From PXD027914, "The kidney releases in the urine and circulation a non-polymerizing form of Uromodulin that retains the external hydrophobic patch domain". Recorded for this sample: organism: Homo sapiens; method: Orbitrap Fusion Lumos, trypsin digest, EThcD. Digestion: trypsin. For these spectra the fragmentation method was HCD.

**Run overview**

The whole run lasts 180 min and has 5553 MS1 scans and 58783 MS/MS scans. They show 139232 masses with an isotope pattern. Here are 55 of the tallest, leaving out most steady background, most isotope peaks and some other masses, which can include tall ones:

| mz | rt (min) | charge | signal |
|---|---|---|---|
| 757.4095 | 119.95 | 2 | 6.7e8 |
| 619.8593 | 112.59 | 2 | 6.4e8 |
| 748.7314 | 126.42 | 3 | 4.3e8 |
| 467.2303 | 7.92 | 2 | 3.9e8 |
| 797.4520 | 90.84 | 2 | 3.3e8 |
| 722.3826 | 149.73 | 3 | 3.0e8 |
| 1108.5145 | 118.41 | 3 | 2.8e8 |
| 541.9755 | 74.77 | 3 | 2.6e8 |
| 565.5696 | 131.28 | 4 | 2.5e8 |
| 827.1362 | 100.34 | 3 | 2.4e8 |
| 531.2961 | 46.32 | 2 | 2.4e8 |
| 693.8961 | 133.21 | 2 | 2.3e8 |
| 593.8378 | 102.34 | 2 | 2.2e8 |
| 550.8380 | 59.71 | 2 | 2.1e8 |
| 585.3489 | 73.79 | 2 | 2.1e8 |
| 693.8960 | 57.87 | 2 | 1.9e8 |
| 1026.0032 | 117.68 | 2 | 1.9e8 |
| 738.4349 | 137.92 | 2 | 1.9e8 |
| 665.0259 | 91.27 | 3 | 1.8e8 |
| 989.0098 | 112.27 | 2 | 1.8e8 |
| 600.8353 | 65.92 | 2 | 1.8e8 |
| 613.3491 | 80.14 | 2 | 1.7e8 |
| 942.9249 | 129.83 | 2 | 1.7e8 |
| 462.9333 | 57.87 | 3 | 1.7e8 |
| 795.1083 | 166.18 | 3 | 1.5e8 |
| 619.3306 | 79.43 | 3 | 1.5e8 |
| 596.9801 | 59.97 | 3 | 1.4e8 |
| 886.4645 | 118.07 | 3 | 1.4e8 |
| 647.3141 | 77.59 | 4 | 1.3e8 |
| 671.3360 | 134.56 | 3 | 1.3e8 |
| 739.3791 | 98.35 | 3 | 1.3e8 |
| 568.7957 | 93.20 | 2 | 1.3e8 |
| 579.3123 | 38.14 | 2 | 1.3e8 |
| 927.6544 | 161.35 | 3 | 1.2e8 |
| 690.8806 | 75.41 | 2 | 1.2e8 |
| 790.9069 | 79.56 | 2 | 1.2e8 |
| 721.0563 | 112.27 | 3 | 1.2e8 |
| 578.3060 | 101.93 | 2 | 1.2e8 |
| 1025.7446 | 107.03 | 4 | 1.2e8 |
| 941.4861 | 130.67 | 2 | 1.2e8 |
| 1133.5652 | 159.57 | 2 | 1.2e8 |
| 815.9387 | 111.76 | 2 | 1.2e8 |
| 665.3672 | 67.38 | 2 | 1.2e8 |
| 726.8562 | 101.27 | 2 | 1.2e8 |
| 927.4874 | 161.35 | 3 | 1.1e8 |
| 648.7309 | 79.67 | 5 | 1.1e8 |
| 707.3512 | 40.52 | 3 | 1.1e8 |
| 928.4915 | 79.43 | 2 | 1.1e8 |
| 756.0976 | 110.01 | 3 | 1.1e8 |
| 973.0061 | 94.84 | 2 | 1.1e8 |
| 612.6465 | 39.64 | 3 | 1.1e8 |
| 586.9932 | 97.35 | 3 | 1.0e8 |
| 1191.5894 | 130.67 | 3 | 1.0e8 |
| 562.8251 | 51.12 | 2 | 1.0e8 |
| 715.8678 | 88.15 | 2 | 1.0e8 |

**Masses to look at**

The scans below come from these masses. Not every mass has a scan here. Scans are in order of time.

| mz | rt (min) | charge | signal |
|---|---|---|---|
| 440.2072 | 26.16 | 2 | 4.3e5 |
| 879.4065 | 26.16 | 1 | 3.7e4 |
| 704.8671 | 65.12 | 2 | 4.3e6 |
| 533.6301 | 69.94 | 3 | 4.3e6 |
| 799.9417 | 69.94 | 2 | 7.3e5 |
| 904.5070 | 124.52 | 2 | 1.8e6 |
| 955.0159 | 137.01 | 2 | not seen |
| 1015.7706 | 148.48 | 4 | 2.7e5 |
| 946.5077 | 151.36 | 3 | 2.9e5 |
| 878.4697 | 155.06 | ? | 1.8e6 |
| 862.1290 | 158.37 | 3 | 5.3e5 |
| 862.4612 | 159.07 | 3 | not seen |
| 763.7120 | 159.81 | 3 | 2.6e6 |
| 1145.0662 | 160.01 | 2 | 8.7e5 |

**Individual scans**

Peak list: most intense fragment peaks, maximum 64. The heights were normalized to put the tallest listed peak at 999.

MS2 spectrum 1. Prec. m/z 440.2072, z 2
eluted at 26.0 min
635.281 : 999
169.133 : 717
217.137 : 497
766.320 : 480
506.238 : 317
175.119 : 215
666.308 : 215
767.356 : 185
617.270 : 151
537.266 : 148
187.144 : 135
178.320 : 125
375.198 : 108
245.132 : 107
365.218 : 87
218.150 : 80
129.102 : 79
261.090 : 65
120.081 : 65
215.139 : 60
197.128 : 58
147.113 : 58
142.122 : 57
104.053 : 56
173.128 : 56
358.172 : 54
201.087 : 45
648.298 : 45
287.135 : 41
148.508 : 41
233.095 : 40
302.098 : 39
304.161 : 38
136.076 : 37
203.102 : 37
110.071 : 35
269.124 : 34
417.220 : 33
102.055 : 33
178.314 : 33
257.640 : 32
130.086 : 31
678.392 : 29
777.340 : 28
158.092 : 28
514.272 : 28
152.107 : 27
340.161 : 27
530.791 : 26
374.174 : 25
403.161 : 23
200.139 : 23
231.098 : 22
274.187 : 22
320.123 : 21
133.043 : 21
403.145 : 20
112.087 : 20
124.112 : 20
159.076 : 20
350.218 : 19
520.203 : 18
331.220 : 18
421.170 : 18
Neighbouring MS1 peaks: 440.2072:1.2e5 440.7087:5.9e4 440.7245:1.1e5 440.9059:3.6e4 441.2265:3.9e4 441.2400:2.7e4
Match: LMEMAER
Est. probability: 0.99
Runners-up: none found
Annotated peaks: y(1) 175.12; y(2) 304.16; y(3) 375.20; y(4) 506.24; y(5) 635.28; y(6) 766.32; b(2) 245.13; b(3) 374.17; y(1)-NH3 158.09; y(2)-NH3 287.14; y(3)-NH3 358.17; y(5)-H2O 617.27; a(2) 217.14; internal AE 201.09; internal ME-CO 233.10; internal ME 261.09; imm. E 102.06; imm. M 104.05; imm. R-NH3 112.09

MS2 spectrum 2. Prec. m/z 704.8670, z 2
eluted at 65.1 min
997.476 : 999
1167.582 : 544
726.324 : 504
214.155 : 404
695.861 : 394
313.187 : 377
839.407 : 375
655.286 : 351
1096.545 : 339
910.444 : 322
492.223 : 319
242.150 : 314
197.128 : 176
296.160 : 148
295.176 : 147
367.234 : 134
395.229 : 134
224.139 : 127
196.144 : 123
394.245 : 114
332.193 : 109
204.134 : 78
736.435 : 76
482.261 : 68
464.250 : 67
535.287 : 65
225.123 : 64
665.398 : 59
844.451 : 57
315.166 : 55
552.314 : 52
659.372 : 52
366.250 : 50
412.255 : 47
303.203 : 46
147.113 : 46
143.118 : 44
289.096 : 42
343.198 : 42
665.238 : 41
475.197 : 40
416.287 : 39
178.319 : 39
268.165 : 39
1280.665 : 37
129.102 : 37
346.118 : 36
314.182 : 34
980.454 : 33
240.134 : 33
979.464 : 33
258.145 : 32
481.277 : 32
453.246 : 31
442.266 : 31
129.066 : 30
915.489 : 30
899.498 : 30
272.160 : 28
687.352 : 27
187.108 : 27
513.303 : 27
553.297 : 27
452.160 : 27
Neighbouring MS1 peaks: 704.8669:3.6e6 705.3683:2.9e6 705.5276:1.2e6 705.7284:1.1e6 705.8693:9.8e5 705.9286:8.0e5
Match: QLAVSALAYC(+57.02)QGK
Est. probability: 0.99
Runners-up: none found
Annotated peaks: y(1) 147.11; y(2) 204.13; y(3) 332.19; y(4) 492.22; y(5) 655.29; y(6) 726.32; y(7) 839.41; y(8) 910.44; y(9) 997.48; y(10) 1096.55; y(11) 1167.58; y(12) 1280.67; b(2) 242.15; b(3) 313.19; b(4) 412.26; y(1)-H2O 129.10; y(2)-NH3 187.11; y(3)-H2O 314.18; y(3)-NH3 315.17; y(4)-NH3 475.20; y(9)-H2O 979.46; y(9)-NH3 980.45; b(2)-H2O 224.14; b(2)-NH3 225.12; b(3)-H2O 295.18; b(3)-NH3 296.16; b(4)-H2O 394.25; b(4)-NH3 395.23; b(5)-H2O 481.28; b(5)-NH3 482.26; b(6)-H2O 552.31; b(6)-NH3 553.30; b(7)-H2O 665.40; b(8)-H2O 736.44; b(9)-H2O 899.50; a(2) 214.16; precursor-H2O++ 695.86; internal AVS-H2O 240.13; internal AVS 258.15; internal SAL 272.16; internal C(+57.02)Q 289.10; internal SALA 343.20; internal C(+57.02)QG 346.12; internal YC(+57.02)Q 452.16

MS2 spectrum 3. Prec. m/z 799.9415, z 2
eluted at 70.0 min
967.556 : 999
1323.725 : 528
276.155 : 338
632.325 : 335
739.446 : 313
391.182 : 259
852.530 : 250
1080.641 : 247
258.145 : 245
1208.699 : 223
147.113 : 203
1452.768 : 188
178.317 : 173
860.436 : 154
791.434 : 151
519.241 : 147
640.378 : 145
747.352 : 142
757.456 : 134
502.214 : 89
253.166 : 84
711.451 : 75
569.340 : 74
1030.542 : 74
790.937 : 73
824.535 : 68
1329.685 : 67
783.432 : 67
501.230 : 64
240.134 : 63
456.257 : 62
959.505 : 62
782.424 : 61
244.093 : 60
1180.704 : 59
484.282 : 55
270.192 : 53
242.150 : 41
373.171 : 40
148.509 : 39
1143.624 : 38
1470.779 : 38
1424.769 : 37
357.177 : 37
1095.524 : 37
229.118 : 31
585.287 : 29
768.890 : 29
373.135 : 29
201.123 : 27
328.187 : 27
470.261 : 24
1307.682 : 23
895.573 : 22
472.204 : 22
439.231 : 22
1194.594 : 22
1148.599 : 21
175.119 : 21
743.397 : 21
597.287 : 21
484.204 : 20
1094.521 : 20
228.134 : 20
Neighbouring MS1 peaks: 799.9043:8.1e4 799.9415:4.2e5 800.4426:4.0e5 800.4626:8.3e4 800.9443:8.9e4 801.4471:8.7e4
Match: LRGEIAVLDIQDEK
Est. probability: 0.99
Runners-up: none found
Annotated peaks: y(1) 147.11; y(2) 276.16; y(3) 391.18; y(4) 519.24; y(5) 632.33; y(6) 747.35; y(7) 860.44; y(8) 959.51; y(9) 1030.54; y(10) 1143.62; y(12) 1329.69; y(13)++ 743.40; b(2) 270.19; b(4) 456.26; b(5) 569.34; b(6) 640.38; b(7) 739.45; b(8) 852.53; b(9) 967.56; b(9)++ 484.28; b(10) 1080.64; b(11) 1208.70; b(12) 1323.73; b(13) 1452.77; y(2)-H2O 258.15; y(3)-H2O 373.17; y(4)-H2O 501.23; y(4)-NH3 502.21; b(2)-NH3 253.17; b(4)-NH3 439.23; a(7) 711.45; a(8) 824.54; a(11) 1180.70; a(13) 1424.77; precursor-H2O++ 790.94; precursor-NH3++ 791.43; internal LD-CO 201.12; internal LD 229.12; internal IQ 242.15; internal QD 244.09; internal VLD 328.19; internal DIQ 357.18; internal QDE 373.14; internal LDIQ 470.26; internal DIQD 472.20

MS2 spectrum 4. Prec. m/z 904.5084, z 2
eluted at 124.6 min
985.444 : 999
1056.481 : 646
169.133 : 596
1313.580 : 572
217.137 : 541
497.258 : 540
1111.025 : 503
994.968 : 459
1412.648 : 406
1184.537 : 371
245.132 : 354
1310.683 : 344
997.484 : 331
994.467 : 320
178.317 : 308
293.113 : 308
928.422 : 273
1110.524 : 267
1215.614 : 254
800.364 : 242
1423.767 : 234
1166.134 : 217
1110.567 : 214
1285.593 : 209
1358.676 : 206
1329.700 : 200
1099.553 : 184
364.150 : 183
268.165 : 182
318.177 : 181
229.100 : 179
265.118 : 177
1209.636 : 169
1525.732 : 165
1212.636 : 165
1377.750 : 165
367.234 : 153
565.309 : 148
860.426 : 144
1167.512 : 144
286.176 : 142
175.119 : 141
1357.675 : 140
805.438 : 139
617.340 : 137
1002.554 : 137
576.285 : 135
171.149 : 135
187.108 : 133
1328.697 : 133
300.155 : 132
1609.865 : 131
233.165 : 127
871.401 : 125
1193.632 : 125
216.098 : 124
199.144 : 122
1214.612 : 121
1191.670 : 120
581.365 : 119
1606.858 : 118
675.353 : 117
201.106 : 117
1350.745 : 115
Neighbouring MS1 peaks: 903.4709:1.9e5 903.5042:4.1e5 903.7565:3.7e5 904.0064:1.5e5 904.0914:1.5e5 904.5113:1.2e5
Match: no confident match
Some peaks fit a peptide that may have been co-isolated: LMYEANPMSFLVEQAGGASTDGHQR, 3+, precursor 903.75. Ions: y(1) 175.12; b(2) 245.13; y(4) 497.26; y(7) 800.36; y(8) 871.40; y(9) 928.42; y(10) 985.44; y(11) 1056.48; y(12) 1184.54; y(13) 1313.58; y(14) 1412.65; y(15) 1525.73

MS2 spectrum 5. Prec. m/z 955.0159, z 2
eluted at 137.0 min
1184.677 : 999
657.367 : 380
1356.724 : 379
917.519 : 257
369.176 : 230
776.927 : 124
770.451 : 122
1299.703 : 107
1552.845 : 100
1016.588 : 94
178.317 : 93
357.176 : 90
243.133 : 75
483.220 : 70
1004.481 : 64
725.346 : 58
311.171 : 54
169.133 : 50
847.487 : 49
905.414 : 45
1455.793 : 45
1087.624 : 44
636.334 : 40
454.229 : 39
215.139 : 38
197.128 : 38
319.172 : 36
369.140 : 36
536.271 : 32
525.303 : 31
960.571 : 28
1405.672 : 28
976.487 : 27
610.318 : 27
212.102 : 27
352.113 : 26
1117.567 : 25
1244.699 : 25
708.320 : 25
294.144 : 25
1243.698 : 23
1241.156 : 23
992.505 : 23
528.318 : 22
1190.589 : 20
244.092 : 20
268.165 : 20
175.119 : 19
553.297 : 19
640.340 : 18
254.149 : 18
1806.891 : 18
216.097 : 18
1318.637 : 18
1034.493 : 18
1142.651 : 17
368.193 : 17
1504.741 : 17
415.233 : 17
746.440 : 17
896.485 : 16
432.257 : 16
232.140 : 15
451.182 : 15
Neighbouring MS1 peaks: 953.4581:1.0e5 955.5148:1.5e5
Match: LENPVGDPAVFLPQLSGR
Est. probability: 0.99
Runners-up: none found
Annotated peaks: y(1) 175.12; y(2) 232.14; y(3) 319.17; y(4) 432.26; y(6) 657.37; y(7) 770.45; y(8) 917.52; y(9) 1016.59; y(10) 1087.62; y(11) 1184.68; y(12) 1299.70; y(13) 1356.72; y(14) 1455.79; y(15) 1552.85; y(15)++ 776.93; b(2) 243.13; b(3) 357.18; b(4) 454.23; b(5) 553.30; b(6) 610.32; b(7) 725.35; b(10) 992.51; y(4)-NH3 415.23; y(6)-NH3 640.34; b(5)-NH3 536.27; b(7)-NH3 708.32; a(2) 215.14; a(5) 525.30; internal PV-CO 169.13; internal PV 197.13; internal NP 212.10; internal EN-CO 216.10; internal EN 244.09; internal PVG 254.15; internal PAV 268.17; internal NPV 311.17; internal NPVG 368.19; internal PVGD 369.18; internal PAVFL 528.32

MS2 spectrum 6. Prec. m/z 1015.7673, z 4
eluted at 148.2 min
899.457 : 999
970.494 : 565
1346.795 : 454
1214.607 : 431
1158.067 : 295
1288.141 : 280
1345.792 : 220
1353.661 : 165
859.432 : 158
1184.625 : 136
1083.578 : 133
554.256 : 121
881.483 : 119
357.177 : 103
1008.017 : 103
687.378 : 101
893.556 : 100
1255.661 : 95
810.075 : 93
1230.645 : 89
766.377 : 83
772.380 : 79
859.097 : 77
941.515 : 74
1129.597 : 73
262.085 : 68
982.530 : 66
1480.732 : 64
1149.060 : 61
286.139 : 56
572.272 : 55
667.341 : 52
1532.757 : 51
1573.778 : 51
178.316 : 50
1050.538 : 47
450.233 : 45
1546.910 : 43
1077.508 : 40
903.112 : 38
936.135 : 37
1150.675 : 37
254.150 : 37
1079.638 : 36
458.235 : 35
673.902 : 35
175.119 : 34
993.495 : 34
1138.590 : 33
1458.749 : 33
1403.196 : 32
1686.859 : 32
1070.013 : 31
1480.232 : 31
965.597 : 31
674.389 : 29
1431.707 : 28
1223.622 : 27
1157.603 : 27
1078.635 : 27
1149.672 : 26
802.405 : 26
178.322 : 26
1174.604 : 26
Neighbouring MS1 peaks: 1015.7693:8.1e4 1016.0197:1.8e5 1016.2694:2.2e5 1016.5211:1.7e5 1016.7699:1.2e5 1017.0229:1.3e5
Match: TC(+57.02)PVRPPLEPQSVC(+57.02)HPITSSAIFMVATLAPDAVENVR
Est. probability: 0.90
Runners-up: none found
Annotated peaks: y(1) 175.12; y(6) 687.38; y(7) 802.41; y(8) 899.46; y(8)++ 450.23; y(9) 970.49; y(10) 1083.58; y(11) 1184.63; y(12) 1255.66; b(2) 262.09; b(9) 1050.54; b(21)++ 1158.07; b(21)+++ 772.38; b(22)++ 1214.61; b(22)+++ 810.08; b(23)++ 1288.14; b(23)+++ 859.10; b(24)++ 1353.66; b(25)++ 1403.20; b(21)-H2O++ 1149.06; b(27)-H2O++ 1480.23; b(27)-NH3++ 1480.73; internal DAV 286.14; b(23)+++ isotope 859.43

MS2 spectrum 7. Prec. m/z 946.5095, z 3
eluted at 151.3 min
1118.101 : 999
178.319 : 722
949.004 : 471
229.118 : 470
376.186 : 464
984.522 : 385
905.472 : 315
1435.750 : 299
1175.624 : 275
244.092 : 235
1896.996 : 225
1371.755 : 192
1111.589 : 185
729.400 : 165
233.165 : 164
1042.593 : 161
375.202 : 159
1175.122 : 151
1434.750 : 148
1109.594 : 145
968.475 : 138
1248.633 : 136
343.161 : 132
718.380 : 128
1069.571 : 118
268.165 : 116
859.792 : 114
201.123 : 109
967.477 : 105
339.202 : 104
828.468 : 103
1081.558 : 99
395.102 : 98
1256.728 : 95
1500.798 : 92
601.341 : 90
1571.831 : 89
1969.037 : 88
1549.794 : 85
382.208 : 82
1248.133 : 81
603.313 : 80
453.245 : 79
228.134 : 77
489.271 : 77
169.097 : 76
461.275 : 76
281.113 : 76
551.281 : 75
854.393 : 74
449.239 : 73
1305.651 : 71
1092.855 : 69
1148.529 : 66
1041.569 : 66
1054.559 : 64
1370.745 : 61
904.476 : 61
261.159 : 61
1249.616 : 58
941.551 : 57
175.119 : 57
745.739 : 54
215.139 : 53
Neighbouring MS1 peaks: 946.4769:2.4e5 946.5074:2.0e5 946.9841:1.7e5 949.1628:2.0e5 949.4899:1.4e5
Match: VEFINPGIAPDLAEDTLTLVQSPNRK
Est. probability: 0.99
Runners-up: none found
Annotated peaks: y(5) 601.34; y(6) 729.40; y(7) 828.47; y(8) 941.55; y(9) 1042.59; y(11) 1256.73; y(12) 1371.76; y(13) 1500.80; y(14) 1571.83; y(17)++ 949.00; y(18)++ 984.52; y(20)++ 1069.57; y(21)++ 1118.10; y(22)++ 1175.12; b(2) 229.12; b(3) 376.19; b(4) 489.27; b(5) 603.31; y(21)-NH3++ 1109.59; a(2) 201.12; a(4) 461.28; internal AP 169.10; internal TL 215.14; internal IN 228.13; internal FI-CO 233.17; internal FI 261.16; internal PGI 268.17; internal PGIA 339.20; internal FIN 375.20; internal INPG 382.21; internal PGIAPD 551.28; y(22)++ isotope 1175.62

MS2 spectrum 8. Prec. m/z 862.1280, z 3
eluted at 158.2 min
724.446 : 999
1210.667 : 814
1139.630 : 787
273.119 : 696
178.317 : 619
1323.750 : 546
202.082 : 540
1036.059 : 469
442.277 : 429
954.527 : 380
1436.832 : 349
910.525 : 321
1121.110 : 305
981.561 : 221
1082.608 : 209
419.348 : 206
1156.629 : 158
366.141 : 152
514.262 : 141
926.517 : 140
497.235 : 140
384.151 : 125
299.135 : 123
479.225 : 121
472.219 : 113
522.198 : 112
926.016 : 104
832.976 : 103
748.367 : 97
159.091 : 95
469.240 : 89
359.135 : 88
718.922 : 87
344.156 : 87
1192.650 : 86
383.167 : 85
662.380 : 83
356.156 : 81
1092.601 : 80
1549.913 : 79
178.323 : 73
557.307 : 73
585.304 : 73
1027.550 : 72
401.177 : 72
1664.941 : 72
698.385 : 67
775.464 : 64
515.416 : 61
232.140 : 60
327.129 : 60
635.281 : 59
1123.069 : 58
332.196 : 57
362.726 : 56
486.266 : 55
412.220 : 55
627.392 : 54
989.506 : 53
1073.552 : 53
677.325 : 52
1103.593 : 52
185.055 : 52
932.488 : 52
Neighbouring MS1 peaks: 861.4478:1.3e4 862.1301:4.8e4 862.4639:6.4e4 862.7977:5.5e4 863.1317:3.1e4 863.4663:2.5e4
Match: SNAAGLYGWDILLAGTAWPGKPIGR
Est. probability: 0.99
Runners-up: none found
Annotated peaks: y(2) 232.14; y(4) 442.28; y(6) 627.39; y(7) 724.45; y(7)++ 362.73; y(8) 910.53; y(9) 981.56; y(10) 1082.61; y(11) 1139.63; y(12) 1210.67; y(13) 1323.75; y(13)++ 662.38; y(14) 1436.83; y(14)++ 718.92; y(15) 1549.91; y(15)++ 775.46; y(16) 1664.94; y(16)++ 832.98; y(17)++ 926.02; y(18)++ 954.53; y(19)++ 1036.06; y(20)++ 1092.60; y(21)++ 1121.11; y(22)++ 1156.63; b(2) 202.08; b(3) 273.12; b(4) 344.16; b(5) 401.18; b(6) 514.26; b(7) 677.33; y(12)-H2O 1192.65; y(19)-NH3++ 1027.55; b(2)-NH3 185.06; b(4)-NH3 327.13; b(5)-H2O 383.17; b(5)-NH3 384.15; b(6)-NH3 497.24; a(6) 486.27; internal GWD 359.14; internal GWDI 472.22; internal YGWD 522.20; imm. W 159.09; y(17)++ isotope 926.52

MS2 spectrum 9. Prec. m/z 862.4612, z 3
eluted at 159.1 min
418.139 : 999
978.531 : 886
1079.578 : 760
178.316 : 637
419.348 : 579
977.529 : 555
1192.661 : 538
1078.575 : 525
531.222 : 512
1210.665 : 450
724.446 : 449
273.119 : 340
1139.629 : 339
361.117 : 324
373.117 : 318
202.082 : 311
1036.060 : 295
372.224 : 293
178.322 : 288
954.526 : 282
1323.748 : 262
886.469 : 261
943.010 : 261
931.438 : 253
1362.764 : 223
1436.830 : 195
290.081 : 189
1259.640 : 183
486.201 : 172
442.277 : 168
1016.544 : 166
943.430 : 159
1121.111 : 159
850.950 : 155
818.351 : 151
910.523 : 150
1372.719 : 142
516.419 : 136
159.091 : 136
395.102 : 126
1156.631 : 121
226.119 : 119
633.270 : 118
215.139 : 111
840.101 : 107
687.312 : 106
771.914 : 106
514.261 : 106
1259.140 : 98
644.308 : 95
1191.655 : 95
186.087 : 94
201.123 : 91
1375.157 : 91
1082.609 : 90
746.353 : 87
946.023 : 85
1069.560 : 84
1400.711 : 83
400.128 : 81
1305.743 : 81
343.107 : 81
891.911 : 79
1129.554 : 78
Match: SNAAGLYGWDILLAGTAWPGKPIGR as its M+1 isotope
Est. probability: 0.99
Runners-up: none found
Annotated peaks: y(4) 442.28; y(7) 724.45; y(8) 910.52; y(10) 1082.61; y(11) 1139.63; y(12) 1210.67; y(13) 1323.75; y(14) 1436.83; y(18)++ 954.53; y(19)++ 1036.06; y(21)++ 1121.11; y(22)++ 1156.63; b(2) 202.08; b(3) 273.12; b(6) 514.26; y(12)-H2O 1192.66; y(13)-H2O 1305.74; imm. W 159.09

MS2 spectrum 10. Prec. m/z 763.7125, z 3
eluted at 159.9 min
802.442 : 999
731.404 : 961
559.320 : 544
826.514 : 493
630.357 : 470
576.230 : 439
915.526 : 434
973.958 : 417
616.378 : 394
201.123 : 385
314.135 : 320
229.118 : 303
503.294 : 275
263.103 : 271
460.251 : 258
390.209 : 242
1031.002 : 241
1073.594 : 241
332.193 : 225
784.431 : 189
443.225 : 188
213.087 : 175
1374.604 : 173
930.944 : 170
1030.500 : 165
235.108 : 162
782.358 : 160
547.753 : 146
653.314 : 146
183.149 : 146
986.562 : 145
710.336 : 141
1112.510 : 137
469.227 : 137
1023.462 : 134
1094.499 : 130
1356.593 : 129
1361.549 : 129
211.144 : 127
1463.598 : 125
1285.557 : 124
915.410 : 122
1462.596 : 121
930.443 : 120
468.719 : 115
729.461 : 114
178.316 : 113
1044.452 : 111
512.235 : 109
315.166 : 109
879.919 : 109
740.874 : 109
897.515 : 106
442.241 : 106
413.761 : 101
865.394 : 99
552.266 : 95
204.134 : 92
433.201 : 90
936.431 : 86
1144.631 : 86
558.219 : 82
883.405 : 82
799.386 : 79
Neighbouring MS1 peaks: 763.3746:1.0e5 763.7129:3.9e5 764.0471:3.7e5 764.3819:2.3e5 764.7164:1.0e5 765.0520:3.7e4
Match: FDPDTPLEETASALATAVQQGK
Est. probability: 0.99
Runners-up: none found
Annotated peaks: y(2) 204.13; y(3) 332.19; y(4) 460.25; y(5) 559.32; y(6) 630.36; y(7) 731.40; y(8) 802.44; y(9) 915.53; y(10) 986.56; y(11) 1073.59; y(12) 1144.63; b(2) 263.10; b(5) 576.23; b(8) 915.41; b(9) 1044.45; b(13) 1374.60; y(3)-NH3 315.17; y(4)-H2O 442.24; y(4)-NH3 443.23; y(8)-H2O 784.43; y(9)-H2O 897.52; b(5)-H2O 558.22; b(12)-H2O 1285.56; b(13)-H2O 1356.59; a(2) 235.11; internal PL-CO 183.15; internal PL 211.14; internal DP 213.09; internal PDT 314.14; internal PLEE 469.23; internal PDTPLE 653.31

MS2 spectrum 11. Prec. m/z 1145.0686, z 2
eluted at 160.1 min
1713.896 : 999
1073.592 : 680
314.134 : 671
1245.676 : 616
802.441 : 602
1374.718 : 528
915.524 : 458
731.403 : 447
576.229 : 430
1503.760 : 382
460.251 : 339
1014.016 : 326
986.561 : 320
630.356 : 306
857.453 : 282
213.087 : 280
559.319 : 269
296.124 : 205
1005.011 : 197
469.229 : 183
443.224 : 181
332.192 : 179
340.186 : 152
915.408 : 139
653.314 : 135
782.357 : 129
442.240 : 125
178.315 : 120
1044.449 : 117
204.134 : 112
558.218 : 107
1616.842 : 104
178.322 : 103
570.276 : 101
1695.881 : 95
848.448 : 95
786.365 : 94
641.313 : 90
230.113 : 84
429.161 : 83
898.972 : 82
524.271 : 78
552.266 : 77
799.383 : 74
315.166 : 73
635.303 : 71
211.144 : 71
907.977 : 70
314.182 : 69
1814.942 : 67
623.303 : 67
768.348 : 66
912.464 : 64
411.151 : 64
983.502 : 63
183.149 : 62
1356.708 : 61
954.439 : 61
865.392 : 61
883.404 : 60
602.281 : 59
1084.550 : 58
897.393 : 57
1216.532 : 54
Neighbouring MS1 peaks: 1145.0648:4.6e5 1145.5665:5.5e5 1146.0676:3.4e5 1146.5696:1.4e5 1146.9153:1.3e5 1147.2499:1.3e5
Same neutral mass as scan 10, in a different charge state and at about the same time. Shared peaks include that scan's y(4), y(5), y(6), y(7), y(8), y(9), y(10) and y(11).
Match: FDPDTPLEETASALATAVQQGK
Est. probability: 0.99
Runners-up: none found
Annotated peaks: y(2) 204.13; y(3) 332.19; y(4) 460.25; y(5) 559.32; y(6) 630.36; y(7) 731.40; y(8) 802.44; y(9) 915.52; y(10) 986.56; y(11) 1073.59; y(13) 1245.68; y(14) 1374.72; y(15) 1503.76; y(16) 1616.84; y(17) 1713.90; y(17)++ 857.45; y(18) 1814.94; y(18)++ 907.98; y(20)++ 1014.02; b(5) 576.23; b(7) 786.37; b(8) 915.41; b(9) 1044.45; b(11) 1216.53; y(3)-H2O 314.18; y(3)-NH3 315.17; y(4)-H2O 442.24; y(4)-NH3 443.22; y(14)-H2O 1356.71; y(17)-H2O 1695.88; y(17)-H2O++ 848.45; y(18)-H2O++ 898.97; y(20)-H2O++ 1005.01; b(5)-H2O 558.22; b(7)-H2O 768.35; b(8)-H2O 897.39; internal PL-CO 183.15; internal PL 211.14; internal DP 213.09; internal ASA 230.11; internal PDT-H2O 296.12; internal PDT 314.13; internal PLE 340.19; internal DPDT 429.16; internal PLEE 469.23; internal PDTPL 524.27; internal PLEET 570.28; internal PLEETA 641.31; internal PDTPLE 653.31

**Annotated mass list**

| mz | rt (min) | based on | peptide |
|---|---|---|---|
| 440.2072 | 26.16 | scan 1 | LMEMAER |
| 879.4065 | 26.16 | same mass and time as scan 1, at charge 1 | LMEMAER |
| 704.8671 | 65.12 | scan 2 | QLAVSALAYC(+57.02)QGK |
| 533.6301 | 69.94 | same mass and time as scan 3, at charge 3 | LRGEIAVLDIQDEK |
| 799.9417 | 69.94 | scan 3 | LRGEIAVLDIQDEK |
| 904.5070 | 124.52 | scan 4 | not assigned |
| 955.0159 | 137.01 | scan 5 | LENPVGDPAVFLPQLSGR |
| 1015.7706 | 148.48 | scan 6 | TC(+57.02)PVRPPLEPQSVC(+57.02)HPITSSAIFMVATLAPDAVENVR |
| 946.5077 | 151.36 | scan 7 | VEFINPGIAPDLAEDTLTLVQSPNRK |
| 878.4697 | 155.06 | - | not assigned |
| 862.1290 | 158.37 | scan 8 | SNAAGLYGWDILLAGTAWPGKPIGR |
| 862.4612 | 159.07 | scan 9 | SNAAGLYGWDILLAGTAWPGKPIGR as its M+1 isotope |
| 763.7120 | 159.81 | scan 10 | FDPDTPLEETASALATAVQQGK |
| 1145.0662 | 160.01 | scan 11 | FDPDTPLEETASALATAVQQGK |